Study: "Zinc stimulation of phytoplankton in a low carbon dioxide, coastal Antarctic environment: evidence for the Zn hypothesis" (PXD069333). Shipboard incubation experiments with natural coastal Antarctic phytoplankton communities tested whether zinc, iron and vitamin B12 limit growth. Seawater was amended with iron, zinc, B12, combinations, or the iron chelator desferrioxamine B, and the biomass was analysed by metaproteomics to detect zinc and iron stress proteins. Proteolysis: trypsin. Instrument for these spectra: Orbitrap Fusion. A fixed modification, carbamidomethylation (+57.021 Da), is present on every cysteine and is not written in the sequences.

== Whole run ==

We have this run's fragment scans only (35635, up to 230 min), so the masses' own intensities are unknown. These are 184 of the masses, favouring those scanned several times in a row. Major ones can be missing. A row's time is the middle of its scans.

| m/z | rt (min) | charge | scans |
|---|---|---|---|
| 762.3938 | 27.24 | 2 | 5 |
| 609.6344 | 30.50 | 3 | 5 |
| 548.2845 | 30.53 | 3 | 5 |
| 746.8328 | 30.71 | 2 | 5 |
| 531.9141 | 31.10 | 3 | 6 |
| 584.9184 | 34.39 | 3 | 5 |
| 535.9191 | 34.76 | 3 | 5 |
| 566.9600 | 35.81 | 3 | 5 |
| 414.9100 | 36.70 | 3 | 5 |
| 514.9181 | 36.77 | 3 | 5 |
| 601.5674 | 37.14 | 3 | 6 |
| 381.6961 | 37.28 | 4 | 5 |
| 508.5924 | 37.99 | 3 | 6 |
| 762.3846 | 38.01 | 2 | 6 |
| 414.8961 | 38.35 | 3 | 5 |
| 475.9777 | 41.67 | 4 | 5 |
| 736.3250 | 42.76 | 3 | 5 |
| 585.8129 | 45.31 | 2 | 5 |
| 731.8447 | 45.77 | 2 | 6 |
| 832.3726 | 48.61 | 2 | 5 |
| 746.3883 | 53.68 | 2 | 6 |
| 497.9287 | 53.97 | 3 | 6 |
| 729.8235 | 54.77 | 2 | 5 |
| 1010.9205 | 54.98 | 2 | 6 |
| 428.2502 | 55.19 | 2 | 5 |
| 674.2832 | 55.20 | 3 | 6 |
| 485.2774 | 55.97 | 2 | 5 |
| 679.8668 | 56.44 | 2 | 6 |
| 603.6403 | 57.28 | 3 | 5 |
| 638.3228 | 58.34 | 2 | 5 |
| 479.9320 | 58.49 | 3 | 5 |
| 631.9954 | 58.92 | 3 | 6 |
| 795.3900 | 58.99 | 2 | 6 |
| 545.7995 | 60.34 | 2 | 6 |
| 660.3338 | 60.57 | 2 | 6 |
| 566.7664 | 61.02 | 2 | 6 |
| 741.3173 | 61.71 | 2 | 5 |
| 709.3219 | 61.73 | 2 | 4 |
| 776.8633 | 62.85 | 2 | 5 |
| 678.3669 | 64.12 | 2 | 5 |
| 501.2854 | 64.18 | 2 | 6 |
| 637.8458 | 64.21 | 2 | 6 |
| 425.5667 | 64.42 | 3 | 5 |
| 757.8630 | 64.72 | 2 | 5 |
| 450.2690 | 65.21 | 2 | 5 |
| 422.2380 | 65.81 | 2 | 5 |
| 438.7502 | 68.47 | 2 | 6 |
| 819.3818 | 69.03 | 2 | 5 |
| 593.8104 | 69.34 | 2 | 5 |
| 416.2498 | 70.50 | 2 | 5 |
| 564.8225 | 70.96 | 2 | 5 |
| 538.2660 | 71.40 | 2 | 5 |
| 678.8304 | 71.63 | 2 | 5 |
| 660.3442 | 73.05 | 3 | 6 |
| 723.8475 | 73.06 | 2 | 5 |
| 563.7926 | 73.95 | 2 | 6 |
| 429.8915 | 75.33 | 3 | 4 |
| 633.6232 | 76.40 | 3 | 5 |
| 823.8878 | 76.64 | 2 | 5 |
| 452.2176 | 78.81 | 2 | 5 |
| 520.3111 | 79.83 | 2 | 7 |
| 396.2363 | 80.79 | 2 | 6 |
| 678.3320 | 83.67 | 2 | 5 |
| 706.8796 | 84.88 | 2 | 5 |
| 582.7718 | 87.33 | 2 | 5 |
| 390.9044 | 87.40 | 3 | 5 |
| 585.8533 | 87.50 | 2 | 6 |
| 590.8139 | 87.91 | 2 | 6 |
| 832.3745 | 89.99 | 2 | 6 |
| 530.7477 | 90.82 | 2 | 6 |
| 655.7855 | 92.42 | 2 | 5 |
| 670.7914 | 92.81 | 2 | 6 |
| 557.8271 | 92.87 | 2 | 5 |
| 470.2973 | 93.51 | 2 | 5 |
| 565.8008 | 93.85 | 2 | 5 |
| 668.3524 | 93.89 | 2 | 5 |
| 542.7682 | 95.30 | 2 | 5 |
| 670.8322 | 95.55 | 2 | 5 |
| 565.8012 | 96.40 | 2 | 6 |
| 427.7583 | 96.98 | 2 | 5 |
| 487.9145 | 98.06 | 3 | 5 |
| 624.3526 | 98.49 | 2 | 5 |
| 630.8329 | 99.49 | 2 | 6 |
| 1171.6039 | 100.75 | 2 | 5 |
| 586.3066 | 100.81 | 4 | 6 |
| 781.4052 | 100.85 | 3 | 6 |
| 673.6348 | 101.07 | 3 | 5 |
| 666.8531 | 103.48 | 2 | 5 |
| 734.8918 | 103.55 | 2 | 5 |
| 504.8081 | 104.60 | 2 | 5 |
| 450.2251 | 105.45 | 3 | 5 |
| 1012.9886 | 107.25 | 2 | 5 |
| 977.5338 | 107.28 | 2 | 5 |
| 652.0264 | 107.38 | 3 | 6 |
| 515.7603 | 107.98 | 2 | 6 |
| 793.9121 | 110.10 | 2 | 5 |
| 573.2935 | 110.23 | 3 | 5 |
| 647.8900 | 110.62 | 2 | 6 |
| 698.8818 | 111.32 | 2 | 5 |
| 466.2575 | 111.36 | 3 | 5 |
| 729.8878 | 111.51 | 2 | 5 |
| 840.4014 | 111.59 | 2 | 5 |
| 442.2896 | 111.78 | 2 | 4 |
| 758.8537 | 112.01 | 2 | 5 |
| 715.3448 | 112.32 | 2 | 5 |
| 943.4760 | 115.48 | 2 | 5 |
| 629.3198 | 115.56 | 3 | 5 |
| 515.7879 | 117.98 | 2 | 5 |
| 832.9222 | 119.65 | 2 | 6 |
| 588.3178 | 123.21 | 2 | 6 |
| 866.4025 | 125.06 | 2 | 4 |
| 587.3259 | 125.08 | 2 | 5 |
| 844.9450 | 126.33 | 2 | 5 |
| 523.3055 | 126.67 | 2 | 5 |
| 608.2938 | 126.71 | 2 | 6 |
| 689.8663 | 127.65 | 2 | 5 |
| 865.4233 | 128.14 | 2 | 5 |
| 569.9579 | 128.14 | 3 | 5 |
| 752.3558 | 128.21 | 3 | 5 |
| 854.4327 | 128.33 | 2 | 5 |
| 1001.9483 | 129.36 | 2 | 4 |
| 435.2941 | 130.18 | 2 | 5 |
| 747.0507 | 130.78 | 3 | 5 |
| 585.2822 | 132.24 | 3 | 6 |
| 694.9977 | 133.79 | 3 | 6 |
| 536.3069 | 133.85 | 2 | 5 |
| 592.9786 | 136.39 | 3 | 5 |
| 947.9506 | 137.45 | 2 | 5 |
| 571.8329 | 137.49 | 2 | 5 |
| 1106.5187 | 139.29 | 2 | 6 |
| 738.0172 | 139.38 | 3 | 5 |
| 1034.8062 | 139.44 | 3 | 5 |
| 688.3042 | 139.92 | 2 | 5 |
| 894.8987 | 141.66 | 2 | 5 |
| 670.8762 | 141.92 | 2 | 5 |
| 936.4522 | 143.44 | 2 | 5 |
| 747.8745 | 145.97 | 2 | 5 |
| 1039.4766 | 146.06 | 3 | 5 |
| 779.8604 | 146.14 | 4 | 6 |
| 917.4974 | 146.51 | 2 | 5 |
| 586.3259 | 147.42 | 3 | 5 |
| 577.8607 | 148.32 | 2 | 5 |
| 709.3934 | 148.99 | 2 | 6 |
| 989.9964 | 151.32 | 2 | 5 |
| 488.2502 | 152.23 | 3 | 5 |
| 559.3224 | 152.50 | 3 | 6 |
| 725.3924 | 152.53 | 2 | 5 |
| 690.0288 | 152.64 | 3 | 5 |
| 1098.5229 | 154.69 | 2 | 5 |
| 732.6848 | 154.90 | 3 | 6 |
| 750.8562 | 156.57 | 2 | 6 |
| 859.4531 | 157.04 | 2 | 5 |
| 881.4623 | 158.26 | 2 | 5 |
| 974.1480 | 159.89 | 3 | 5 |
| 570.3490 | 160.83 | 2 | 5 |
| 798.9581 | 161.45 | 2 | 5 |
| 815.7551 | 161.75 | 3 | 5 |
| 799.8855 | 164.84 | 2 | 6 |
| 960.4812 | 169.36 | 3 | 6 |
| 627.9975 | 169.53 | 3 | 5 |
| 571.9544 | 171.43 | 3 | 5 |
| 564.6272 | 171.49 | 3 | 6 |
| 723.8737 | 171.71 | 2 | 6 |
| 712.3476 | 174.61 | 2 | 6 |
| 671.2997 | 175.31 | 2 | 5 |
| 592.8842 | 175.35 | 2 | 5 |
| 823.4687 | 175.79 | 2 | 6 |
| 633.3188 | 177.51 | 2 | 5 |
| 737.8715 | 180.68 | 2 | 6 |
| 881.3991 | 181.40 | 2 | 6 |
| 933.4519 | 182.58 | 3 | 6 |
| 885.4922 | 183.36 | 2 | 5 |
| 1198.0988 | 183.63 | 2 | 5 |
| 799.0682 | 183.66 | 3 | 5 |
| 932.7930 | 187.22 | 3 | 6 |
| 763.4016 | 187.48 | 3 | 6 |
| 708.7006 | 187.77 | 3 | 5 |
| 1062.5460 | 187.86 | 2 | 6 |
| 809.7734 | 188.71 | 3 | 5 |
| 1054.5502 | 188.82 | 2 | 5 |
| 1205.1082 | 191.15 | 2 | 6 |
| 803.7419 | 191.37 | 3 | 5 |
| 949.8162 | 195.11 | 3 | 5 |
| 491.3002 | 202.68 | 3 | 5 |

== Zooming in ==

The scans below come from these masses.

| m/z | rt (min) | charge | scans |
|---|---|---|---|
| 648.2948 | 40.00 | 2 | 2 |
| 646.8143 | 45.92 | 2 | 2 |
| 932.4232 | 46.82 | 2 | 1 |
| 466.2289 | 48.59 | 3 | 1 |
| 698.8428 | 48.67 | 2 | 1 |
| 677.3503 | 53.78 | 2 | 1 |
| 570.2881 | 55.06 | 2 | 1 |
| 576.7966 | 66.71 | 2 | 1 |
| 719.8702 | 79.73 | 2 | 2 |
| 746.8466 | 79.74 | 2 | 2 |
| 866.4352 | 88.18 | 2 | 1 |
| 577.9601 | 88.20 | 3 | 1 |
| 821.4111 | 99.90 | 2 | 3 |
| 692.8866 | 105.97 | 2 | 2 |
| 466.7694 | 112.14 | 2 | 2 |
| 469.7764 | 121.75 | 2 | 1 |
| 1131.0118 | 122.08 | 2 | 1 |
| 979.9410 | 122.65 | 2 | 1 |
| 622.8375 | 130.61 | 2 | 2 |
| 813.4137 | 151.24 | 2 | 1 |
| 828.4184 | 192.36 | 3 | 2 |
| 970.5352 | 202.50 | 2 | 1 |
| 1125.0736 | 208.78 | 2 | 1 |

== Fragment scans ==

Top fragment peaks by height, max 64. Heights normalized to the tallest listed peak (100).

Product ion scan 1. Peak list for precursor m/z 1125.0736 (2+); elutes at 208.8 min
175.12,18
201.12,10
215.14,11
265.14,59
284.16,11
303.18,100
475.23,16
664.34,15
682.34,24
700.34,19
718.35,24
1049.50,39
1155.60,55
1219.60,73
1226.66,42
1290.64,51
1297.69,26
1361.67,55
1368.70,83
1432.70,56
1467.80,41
Interpretation: unidentified

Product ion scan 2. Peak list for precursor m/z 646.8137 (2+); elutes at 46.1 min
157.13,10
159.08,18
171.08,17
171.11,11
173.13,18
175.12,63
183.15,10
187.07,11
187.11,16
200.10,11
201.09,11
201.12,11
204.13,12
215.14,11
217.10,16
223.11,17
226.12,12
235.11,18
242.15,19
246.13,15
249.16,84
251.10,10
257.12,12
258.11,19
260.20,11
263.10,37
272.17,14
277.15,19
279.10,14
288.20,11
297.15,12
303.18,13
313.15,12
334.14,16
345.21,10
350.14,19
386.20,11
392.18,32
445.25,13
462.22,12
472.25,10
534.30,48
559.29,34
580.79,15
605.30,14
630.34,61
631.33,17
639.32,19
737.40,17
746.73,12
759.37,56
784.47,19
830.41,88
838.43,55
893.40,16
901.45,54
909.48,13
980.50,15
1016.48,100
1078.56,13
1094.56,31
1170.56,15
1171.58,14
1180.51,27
Interpretation: IYDAAEANAAAGR [near certain]
Fragment ions:
| m/z | ion |
|---|---|
| 159.08 | DA-CO internal |
| 175.12 | y1 |
| 187.07 | DA internal |
| 200.10 | AAG internal |
| 201.09 | AE internal |
| 249.16 | a2 |
| 251.10 | YD-CO internal |
| 257.12 | ANA internal |
| 258.11 | DAA internal |
| 277.15 | b2 |
| 279.10 | YD internal |
| 303.18 | y3 |
| 350.14 | YDA internal |
| 392.18 | b3 |
| 445.25 | y5 |
| 559.29 | y6 |
| 630.34 | y7 |
| 759.37 | y8 |
| 830.41 | y9 |
| 901.45 | y10 |
| 1016.48 | y11 |

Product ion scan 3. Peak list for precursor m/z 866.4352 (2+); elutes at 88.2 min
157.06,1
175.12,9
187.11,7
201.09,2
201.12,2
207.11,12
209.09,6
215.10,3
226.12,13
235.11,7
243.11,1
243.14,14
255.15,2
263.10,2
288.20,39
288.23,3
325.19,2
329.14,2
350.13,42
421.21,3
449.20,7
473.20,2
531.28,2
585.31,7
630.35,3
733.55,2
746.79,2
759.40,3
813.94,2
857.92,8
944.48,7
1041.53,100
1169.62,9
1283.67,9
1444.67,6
Interpretation: SFDVNKPGQEVQDLR [near certain]
Fragment ions:
| m/z | ion |
|---|---|
| 175.12 | y1 |
| 187.11 | DV-CO internal |
| 207.11 | a2 |
| 215.10 | DV internal |
| 235.11 | b2 |
| 243.14 | NK internal |
| 263.10 | FD internal |
| 288.20 | y2 |
| 329.14 | DVN internal |
| 350.13 | b3 |
| 421.21 | a4 |
| 449.20 | b4 |
| 531.28 | y4 |
| 585.31 | y10++ |
| 630.35 | y5 |
| 759.40 | y6 |
| 857.92 | precursor-NH3++ |
| 944.48 | y8 |
| 1041.53 | y9 |
| 1169.62 | y10 |
| 1283.67 | y11 |
| 1444.67 | b13 |

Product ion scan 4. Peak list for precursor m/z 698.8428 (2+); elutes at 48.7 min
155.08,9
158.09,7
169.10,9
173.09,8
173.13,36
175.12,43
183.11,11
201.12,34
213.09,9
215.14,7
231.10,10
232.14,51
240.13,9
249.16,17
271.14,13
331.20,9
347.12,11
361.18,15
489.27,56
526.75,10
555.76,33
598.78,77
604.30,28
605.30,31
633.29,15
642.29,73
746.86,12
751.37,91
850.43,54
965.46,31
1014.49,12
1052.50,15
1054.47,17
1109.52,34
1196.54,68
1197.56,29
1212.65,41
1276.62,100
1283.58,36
Interpretation: ISSGSDVFDKEGR [very likely]
Fragment ions:
| m/z | ion |
|---|---|
| 158.09 | y1-NH3 |
| 173.13 | a2 |
| 175.12 | y1 |
| 183.11 | b2-H2O |
| 201.12 | b2 |
| 232.14 | y2 |
| 347.12 | SGSD internal |
| 361.18 | y3 |
| 489.27 | y4 |
| 526.75 | y9++ |
| 598.78 | y11++ |
| 604.30 | y5 |
| 633.29 | y12-H2O++ |
| 642.29 | y12++ |
| 751.37 | y6 |
| 850.43 | y7 |
| 965.46 | y8 |
| 1052.50 | y9 |
| 1109.52 | y10 |
| 1196.54 | y11 |
| 1283.58 | y12 |

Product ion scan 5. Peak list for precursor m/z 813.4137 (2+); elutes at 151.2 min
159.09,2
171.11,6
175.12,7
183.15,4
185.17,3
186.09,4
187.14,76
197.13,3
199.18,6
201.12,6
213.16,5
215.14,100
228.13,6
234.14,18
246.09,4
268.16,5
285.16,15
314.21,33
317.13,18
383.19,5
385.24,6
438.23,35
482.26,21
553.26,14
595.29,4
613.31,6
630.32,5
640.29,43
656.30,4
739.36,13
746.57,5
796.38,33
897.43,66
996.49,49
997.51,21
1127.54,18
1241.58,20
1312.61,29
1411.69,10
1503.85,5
Interpretation: TLVANMVTGVSDGFSK [near certain]
Fragment ions:
| m/z | ion |
|---|---|
| 171.11 | VA internal |
| 185.17 | LV-CO internal |
| 186.09 | AN internal |
| 187.14 | a2 |
| 197.13 | b2-H2O |
| 201.12 | VT internal |
| 213.16 | LV internal |
| 215.14 | b2 |
| 234.14 | y2 |
| 246.09 | NM internal |
| 285.16 | VAN internal |
| 314.21 | b3 |
| 317.13 | ANM internal |
| 385.24 | b4 |
| 438.23 | y4 |
| 482.26 | b5-NH3 |
| 553.26 | y5 |
| 613.31 | b6-NH3 |
| 630.32 | b6 |
| 640.29 | y6 |
| 739.36 | y7 |
| 796.38 | y8 |
| 897.43 | y9 |
| 996.49 | y10 |
| 1127.54 | y11 |
| 1241.58 | y12 |
| 1312.61 | y13 |
| 1411.69 | y14 |

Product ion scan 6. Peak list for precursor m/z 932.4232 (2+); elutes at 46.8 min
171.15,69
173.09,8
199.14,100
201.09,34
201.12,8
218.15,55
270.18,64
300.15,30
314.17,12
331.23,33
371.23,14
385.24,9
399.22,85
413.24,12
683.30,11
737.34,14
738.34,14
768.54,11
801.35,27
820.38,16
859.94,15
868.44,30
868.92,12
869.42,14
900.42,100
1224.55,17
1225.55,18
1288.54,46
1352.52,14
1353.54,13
Interpretation: VVAEIGCNHM[Oxidation]GSM[Oxidation]DIAK [very likely]
Fragment ions:
| m/z | ion |
|---|---|
| 171.15 | a2 |
| 173.09 | AE-CO internal |
| 199.14 | b2 |
| 201.09 | AE internal |
| 201.12 | y2-NH3 |
| 218.15 | y2 |
| 270.18 | b3 |
| 300.15 | VAE internal |
| 314.17 | AEI internal |
| 331.23 | y3 |
| 399.22 | b4 |
| 413.24 | VAEI internal |
| 737.34 | y7 |
| 900.42 | precursor-CH4SO++ |
| 1288.54 | y12-CH4SO |
| 1352.52 | y12 |

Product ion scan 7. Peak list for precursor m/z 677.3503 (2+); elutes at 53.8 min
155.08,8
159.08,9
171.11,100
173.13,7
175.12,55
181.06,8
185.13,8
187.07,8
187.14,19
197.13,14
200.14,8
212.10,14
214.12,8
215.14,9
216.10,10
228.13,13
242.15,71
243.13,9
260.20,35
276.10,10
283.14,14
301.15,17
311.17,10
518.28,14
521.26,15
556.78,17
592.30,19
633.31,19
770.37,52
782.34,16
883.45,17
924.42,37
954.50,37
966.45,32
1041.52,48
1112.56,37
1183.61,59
Interpretation: unassigned

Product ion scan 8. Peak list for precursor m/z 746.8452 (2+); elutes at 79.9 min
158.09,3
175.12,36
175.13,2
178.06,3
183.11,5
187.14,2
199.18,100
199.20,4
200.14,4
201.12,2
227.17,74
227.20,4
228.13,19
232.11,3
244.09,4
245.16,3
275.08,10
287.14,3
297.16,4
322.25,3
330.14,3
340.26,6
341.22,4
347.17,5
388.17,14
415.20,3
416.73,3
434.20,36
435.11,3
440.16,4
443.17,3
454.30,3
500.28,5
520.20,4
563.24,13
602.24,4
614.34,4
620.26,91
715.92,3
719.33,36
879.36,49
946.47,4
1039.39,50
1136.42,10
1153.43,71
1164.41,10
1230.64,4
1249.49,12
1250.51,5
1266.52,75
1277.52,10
Interpretation: LIINCCVGESGDR [near certain]
Fragment ions:
| m/z | ion |
|---|---|
| 158.09 | y1-NH3 |
| 175.12 | y1 |
| 199.18 | a2 |
| 200.14 | IN-CO internal |
| 227.17 | b2 |
| 228.13 | IN internal |
| 275.08 | NC internal |
| 322.25 | b3-H2O |
| 330.14 | y3-NH3 |
| 340.26 | b3 |
| 341.22 | IIN internal |
| 347.17 | y3 |
| 388.17 | INC internal |
| 434.20 | y4 |
| 435.11 | NCC internal |
| 454.30 | b4 |
| 520.20 | y9++ |
| 563.24 | y5 |
| 602.24 | y6-H2O |
| 620.26 | y6 |
| 719.33 | y7 |
| 879.36 | y8 |
| 1039.39 | y9 |
| 1153.43 | y10 |
| 1249.49 | y11-NH3 |
| 1266.52 | y11 |

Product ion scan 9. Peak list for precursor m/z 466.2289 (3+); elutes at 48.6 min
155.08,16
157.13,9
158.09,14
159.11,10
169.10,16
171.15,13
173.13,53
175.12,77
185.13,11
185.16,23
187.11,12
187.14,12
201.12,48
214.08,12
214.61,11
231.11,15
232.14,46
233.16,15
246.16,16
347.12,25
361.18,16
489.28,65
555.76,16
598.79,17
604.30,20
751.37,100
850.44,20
The same neutral mass as scan 4, in a different charge state and at about the same time. Recurring here: that scan's b2, y1, y2, y3, y4, y5, y6 and y7.
Interpretation: ISSGSDVFDKEGR [near certain]
Fragment ions:
| m/z | ion |
|---|---|
| 158.09 | y1-NH3 |
| 173.13 | a2 |
| 175.12 | y1 |
| 201.12 | b2 |
| 232.14 | y2 |
| 347.12 | SGSD internal |
| 361.18 | y3 |
| 489.28 | y4 |
| 604.30 | y5 |
| 751.37 | y6 |
| 850.44 | y7 |

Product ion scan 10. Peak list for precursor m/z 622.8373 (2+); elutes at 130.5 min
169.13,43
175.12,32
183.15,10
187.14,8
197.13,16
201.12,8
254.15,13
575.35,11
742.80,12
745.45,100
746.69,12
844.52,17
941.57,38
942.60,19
Interpretation: DGMPVGLSVTLR [very likely]
Fragment ions:
| m/z | ion |
|---|---|
| 169.13 | PV-CO internal |
| 175.12 | y1 |
| 197.13 | PV internal |
| 201.12 | LS internal |
| 254.15 | PVG internal |
| 575.35 | y5 |
| 745.45 | y7 |
| 844.52 | y8 |
| 941.57 | y9 |

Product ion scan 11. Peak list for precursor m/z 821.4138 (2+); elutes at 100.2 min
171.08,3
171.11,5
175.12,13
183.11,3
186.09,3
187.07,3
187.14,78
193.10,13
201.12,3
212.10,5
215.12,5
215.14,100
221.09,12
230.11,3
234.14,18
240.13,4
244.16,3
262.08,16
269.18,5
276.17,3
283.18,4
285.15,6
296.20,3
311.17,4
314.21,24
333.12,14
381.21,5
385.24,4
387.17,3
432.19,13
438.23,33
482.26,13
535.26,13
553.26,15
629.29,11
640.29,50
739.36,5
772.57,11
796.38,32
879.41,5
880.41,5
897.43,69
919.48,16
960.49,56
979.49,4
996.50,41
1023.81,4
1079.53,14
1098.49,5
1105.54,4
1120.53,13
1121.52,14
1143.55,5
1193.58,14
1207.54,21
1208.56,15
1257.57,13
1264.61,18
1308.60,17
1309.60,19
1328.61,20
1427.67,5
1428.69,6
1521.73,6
Against scan 5, the neutral mass is about 16.00 Da heavier. The peaks in common include scan 5's y2, y4, y5, y6, y7, y8, y9 and y10. Moved by the same mass: scan 5's y12 to 1257.57, y13 to 1328.61, y14 to 1427.67.
Interpretation: TLVANM[Oxidation]VTGVSDGFSK [near certain]
Fragment ions:
| m/z | ion |
|---|---|
| 171.11 | VA internal |
| 183.11 | VT-H2O internal |
| 186.09 | AN internal |
| 187.14 | a2 |
| 201.12 | VT internal |
| 215.14 | b2 |
| 234.14 | y2 |
| 262.08 | NM[Oxidation] internal |
| 285.15 | VAN internal |
| 296.20 | b3-H2O |
| 314.21 | b3 |
| 333.12 | ANM[Oxidation] internal |
| 381.21 | y3 |
| 385.24 | b4 |
| 432.19 | VANM[Oxidation] internal |
| 438.23 | y4 |
| 482.26 | b5-NH3 |
| 553.26 | y5 |
| 629.29 | y12++ |
| 640.29 | y6 |
| 739.36 | y7 |
| 796.38 | y8 |
| 879.41 | y9-H2O |
| 880.41 | y9-H2O isotope |
| 897.43 | y9 |
| 996.50 | y10 |
| 1079.53 | y11-CH4SO |
| 1193.58 | y12-CH4SO |
| 1257.57 | y12 |
| 1264.61 | y13-CH4SO |
| 1328.61 | y13 |
| 1427.67 | y14 |
| 1428.69 | y14 isotope |

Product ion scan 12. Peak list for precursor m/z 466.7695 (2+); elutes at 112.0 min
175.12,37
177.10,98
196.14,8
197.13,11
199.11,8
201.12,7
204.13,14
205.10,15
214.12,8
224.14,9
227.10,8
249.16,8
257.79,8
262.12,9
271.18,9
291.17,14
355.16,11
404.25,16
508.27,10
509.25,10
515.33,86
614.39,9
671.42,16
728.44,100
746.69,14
Interpretation: GFGGVGGILR [near certain]
Fragment ions:
| m/z | ion |
|---|---|
| 175.12 | y1 |
| 177.10 | a2 |
| 205.10 | b2 |
| 214.12 | GGV internal |
| 262.12 | b3 |
| 271.18 | y2-NH3 |
| 515.33 | y5 |
| 614.39 | y6 |
| 671.42 | y7 |
| 728.44 | y8 |

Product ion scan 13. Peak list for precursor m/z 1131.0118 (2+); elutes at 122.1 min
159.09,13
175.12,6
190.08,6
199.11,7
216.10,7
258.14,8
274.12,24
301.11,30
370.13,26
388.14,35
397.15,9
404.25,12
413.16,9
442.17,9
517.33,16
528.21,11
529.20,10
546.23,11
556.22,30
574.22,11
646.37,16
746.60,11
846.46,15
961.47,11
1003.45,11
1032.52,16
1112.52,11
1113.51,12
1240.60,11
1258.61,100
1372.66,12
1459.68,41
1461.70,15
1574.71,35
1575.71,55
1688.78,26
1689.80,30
Interpretation: DGQSWLDSNPEADAEEIKEK [near certain]
Fragment ions:
| m/z | ion |
|---|---|
| 159.09 | W immonium |
| 216.10 | QS internal |
| 258.14 | y2-H2O |
| 274.12 | SW internal |
| 301.11 | b3 |
| 370.13 | b4-H2O |
| 388.14 | b4 |
| 404.25 | y3 |
| 517.33 | y4 |
| 546.23 | a5 |
| 556.22 | b5-H2O |
| 574.22 | b5 |
| 646.37 | y5 |
| 846.46 | y7 |
| 961.47 | y8 |
| 1032.52 | y9 |
| 1240.60 | y11-H2O |
| 1258.61 | y11 |
| 1372.66 | y12 |
| 1459.68 | y13 |
| 1574.71 | y14 |
| 1575.71 | y14 isotope |

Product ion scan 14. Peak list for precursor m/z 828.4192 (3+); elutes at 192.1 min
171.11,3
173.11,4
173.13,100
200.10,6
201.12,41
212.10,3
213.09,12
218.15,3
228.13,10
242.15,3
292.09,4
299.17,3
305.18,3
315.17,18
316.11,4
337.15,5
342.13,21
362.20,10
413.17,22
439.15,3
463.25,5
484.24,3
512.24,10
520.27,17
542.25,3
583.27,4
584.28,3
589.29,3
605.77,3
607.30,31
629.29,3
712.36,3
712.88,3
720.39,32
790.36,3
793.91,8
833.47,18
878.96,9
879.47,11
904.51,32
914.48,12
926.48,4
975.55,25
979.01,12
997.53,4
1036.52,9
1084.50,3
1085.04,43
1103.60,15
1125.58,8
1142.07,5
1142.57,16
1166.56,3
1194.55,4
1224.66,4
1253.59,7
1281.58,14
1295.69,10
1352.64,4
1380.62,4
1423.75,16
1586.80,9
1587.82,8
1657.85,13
Interpretation: unassigned

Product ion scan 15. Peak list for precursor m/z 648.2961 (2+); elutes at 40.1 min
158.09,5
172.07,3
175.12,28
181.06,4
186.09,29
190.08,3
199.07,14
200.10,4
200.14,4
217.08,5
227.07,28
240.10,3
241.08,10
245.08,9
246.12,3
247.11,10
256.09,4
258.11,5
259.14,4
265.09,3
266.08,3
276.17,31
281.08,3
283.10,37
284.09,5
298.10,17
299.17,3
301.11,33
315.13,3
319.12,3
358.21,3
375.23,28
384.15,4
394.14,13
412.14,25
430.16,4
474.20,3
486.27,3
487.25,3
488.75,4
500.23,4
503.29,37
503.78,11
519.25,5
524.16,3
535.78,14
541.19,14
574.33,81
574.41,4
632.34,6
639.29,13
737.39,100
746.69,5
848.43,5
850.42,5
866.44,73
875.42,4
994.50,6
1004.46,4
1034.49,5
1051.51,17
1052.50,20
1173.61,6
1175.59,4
Interpretation: EDGQEYGQITR [near certain]
Fragment ions:
| m/z | ion |
|---|---|
| 158.09 | y1-NH3 |
| 175.12 | y1 |
| 186.09 | GQ internal |
| 217.08 | a2 |
| 227.07 | b2-H2O |
| 240.10 | QE-H2O internal |
| 245.08 | b2 |
| 258.11 | QE internal |
| 259.14 | y2-NH3 |
| 276.17 | y2 |
| 284.09 | b3-H2O |
| 299.17 | GQI internal |
| 301.11 | DGQ internal |
| 315.13 | GQE internal |
| 412.14 | b4-H2O |
| 430.16 | b4 |
| 488.75 | y8-H2O++ |
| 541.19 | b5-H2O |
| 574.33 | y5 |
| 639.29 | precursor-H2O++ |
| 737.39 | y6 |
| 866.44 | y7 |
| 994.50 | y8 |
| 1034.49 | y9-NH3 |
| 1051.51 | y9 |
| 1052.50 | y9 isotope |

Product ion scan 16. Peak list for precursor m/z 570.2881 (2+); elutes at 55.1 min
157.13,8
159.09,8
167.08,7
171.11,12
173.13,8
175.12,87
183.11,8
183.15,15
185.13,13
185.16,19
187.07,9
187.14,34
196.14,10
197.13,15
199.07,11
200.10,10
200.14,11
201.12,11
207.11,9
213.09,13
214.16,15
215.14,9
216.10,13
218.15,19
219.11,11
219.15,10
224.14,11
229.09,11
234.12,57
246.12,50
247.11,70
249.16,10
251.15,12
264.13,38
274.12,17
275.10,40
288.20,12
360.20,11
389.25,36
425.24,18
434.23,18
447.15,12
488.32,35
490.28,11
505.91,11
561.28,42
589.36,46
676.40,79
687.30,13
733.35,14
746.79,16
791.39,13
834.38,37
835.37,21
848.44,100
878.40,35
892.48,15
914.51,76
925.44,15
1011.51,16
Interpretation: QYGDSTVTLR [near certain]
Fragment ions:
| m/z | ion |
|---|---|
| 175.12 | y1 |
| 264.13 | a2 |
| 274.12 | b2-H2O |
| 275.10 | b2-NH3 |
| 288.20 | y2 |
| 389.25 | y3 |
| 447.15 | b4-NH3 |
| 488.32 | y4 |
| 561.28 | precursor-H2O++ |
| 589.36 | y5 |
| 676.40 | y6 |
| 848.44 | y8 |
| 1011.51 | y9 |

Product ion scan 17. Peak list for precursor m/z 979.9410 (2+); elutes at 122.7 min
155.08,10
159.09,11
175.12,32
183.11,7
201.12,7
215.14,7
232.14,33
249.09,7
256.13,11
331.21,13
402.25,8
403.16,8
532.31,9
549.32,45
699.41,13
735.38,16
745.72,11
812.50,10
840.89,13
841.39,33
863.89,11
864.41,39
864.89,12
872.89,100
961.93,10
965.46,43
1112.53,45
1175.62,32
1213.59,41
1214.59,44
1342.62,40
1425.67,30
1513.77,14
Interpretation: VDPGTM[Oxidation]ETFTEADFAVGR [near certain]
Fragment ions:
| m/z | ion |
|---|---|
| 155.08 | PG internal |
| 175.12 | y1 |
| 232.14 | y2 |
| 249.09 | TM[Oxidation] internal |
| 256.13 | PGT internal |
| 331.21 | y3 |
| 402.25 | y4 |
| 403.16 | PGTM[Oxidation] internal |
| 549.32 | y5 |
| 735.38 | y7 |
| 863.89 | y16-H2O++ |
| 864.41 | y8 |
| 872.89 | y16++ |
| 965.46 | y9 |
| 1112.53 | y10 |
| 1213.59 | y11 |
| 1214.59 | y11 isotope |
| 1342.62 | y12 |
| 1425.67 | y13-CH4SO |

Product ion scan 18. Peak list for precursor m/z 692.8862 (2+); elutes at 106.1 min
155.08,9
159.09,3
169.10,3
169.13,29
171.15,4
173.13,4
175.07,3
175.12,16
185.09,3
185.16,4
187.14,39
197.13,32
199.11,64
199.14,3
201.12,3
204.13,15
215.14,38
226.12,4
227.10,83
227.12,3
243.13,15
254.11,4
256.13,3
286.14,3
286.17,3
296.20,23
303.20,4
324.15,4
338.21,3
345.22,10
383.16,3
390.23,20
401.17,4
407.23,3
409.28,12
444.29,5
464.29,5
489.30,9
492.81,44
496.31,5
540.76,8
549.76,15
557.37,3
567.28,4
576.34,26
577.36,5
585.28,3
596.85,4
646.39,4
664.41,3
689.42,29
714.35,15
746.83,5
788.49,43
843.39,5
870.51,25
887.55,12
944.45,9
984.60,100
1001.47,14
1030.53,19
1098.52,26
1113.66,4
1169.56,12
Interpretation: SSPEPVVLSVSVGK [near certain]
Fragment ions:
| m/z | ion |
|---|---|
| 175.07 | b2 |
| 204.13 | y2 |
| 254.11 | b3-H2O |
| 286.17 | y3-NH3 |
| 296.20 | PVV internal |
| 303.20 | y3 |
| 324.15 | PEP internal |
| 383.16 | b4-H2O |
| 390.23 | y4 |
| 401.17 | b4 |
| 409.28 | PVVL internal |
| 489.30 | y5 |
| 492.81 | y10++ |
| 496.31 | PVVLS internal |
| 576.34 | y6 |
| 596.85 | y12-H2O++ |
| 689.42 | y7 |
| 788.49 | y8 |
| 887.55 | y9 |
| 984.60 | y10 |
| 1113.66 | y11 |

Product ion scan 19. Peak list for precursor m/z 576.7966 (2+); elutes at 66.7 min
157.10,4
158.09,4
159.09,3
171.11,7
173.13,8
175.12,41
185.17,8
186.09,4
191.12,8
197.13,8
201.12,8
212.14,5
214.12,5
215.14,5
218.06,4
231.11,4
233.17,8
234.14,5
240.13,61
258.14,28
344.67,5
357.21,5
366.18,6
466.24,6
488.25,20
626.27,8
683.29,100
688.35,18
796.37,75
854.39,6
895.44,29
Interpretation: GTVVLGCGAYR [near certain]
Fragment ions:
| m/z | ion |
|---|---|
| 158.09 | y1-NH3 |
| 171.11 | LG internal |
| 173.13 | TV-CO internal |
| 175.12 | y1 |
| 201.12 | TV internal |
| 218.06 | GC internal |
| 240.13 | b3-H2O |
| 258.14 | b3 |
| 357.21 | b4 |
| 466.24 | y4 |
| 626.27 | y5 |
| 683.29 | y6 |
| 796.37 | y7 |
| 895.44 | y8 |

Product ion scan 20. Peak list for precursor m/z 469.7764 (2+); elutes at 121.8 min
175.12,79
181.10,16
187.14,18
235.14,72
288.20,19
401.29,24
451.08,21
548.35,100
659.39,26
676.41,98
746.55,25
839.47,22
Interpretation: VYQFLLR [near certain]
Fragment ions:
| m/z | ion |
|---|---|
| 175.12 | y1 |
| 235.14 | a2 |
| 288.20 | y2 |
| 401.29 | y3 |
| 548.35 | y4 |
| 659.39 | y5-NH3 |
| 676.41 | y5 |
| 839.47 | y6 |

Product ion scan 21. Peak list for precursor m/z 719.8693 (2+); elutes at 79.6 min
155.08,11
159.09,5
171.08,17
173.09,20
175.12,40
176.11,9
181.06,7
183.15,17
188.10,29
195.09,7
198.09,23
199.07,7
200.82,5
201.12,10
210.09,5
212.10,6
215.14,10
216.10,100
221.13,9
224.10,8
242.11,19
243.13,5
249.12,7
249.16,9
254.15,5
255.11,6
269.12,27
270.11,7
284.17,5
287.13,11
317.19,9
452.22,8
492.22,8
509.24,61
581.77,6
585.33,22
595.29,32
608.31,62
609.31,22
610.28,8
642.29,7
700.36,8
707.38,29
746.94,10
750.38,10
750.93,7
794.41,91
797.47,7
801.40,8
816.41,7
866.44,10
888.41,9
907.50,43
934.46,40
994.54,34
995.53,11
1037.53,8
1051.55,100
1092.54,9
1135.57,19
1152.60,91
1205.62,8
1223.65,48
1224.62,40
Interpretation: unknown

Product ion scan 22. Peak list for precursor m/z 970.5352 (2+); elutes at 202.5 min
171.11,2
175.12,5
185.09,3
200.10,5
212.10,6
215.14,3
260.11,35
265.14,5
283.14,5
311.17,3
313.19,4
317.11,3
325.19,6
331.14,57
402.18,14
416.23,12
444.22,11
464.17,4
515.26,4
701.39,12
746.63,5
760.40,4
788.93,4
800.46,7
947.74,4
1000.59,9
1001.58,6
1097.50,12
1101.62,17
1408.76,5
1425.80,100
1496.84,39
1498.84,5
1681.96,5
Interpretation: MQAIAPNLTTVVGELVGAR [near certain]
Fragment ions:
| m/z | ion |
|---|---|
| 175.12 | y1 |
| 200.10 | QA internal |
| 212.10 | PN internal |
| 215.14 | LT internal |
| 260.11 | b2 |
| 283.14 | APN internal |
| 313.19 | QAI internal |
| 325.19 | PNL internal |
| 331.14 | b3 |
| 416.23 | a4 |
| 444.22 | b4 |
| 515.26 | b5 |
| 701.39 | y7 |
| 800.46 | y8 |
| 1101.62 | y11 |
| 1425.80 | y14 |
| 1496.84 | y15 |

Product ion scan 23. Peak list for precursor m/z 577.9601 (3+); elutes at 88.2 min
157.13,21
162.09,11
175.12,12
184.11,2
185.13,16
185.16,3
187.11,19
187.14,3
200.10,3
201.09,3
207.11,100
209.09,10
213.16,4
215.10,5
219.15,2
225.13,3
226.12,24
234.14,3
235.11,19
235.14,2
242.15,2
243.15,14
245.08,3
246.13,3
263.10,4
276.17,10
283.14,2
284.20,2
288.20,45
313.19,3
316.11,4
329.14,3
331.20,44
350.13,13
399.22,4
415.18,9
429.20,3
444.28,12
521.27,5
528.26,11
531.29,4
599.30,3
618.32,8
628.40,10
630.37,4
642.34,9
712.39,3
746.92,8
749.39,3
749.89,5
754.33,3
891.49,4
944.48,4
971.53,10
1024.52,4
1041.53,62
Same neutral mass as scan 3, in a different charge state and at about the same time. Recurring here: that scan's b2, b3, y1, y2, y4, y8 and y9.
Interpretation: SFDVNKPGQEVQDLR [near certain]
Fragment ions:
| m/z | ion |
|---|---|
| 175.12 | y1 |
| 187.11 | DV-CO internal |
| 207.11 | a2 |
| 215.10 | DV internal |
| 235.11 | b2 |
| 243.15 | NK internal |
| 263.10 | FD internal |
| 283.14 | PGQ internal |
| 288.20 | y2 |
| 329.14 | DVN internal |
| 350.13 | b3 |
| 521.27 | y9++ |
| 531.29 | y4 |
| 630.37 | y5 |
| 642.34 | y11++ |
| 749.39 | y13++ |
| 749.89 | y13++ isotope |
| 944.48 | y8 |
| 1024.52 | y9-NH3 |
| 1041.53 | y9 |

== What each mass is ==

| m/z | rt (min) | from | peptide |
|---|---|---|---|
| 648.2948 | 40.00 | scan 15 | EDGQEYGQITR |
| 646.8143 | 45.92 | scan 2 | IYDAAEANAAAGR |
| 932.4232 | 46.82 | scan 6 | VVAEIGCNHM[Oxidation]GSM[Oxidation]DIAK |
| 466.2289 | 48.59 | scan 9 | ISSGSDVFDKEGR |
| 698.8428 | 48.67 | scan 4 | ISSGSDVFDKEGR |
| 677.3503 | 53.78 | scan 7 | unknown |
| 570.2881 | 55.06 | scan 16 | QYGDSTVTLR |
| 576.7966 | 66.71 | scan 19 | GTVVLGCGAYR |
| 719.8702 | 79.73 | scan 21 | unknown |
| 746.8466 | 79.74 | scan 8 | LIINCCVGESGDR |
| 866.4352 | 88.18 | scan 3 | SFDVNKPGQEVQDLR |
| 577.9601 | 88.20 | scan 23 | SFDVNKPGQEVQDLR |
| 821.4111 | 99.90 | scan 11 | TLVANM[Oxidation]VTGVSDGFSK |
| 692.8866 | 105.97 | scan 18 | SSPEPVVLSVSVGK |
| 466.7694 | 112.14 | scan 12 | GFGGVGGILR |
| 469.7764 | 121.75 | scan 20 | VYQFLLR |
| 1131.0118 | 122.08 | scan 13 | DGQSWLDSNPEADAEEIKEK |
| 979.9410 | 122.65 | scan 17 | VDPGTM[Oxidation]ETFTEADFAVGR |
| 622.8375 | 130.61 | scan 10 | DGMPVGLSVTLR |
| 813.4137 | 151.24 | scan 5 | TLVANMVTGVSDGFSK |
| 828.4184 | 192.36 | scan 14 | unknown |
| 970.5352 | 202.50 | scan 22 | MQAIAPNLTTVVGELVGAR |
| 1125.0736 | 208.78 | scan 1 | unknown |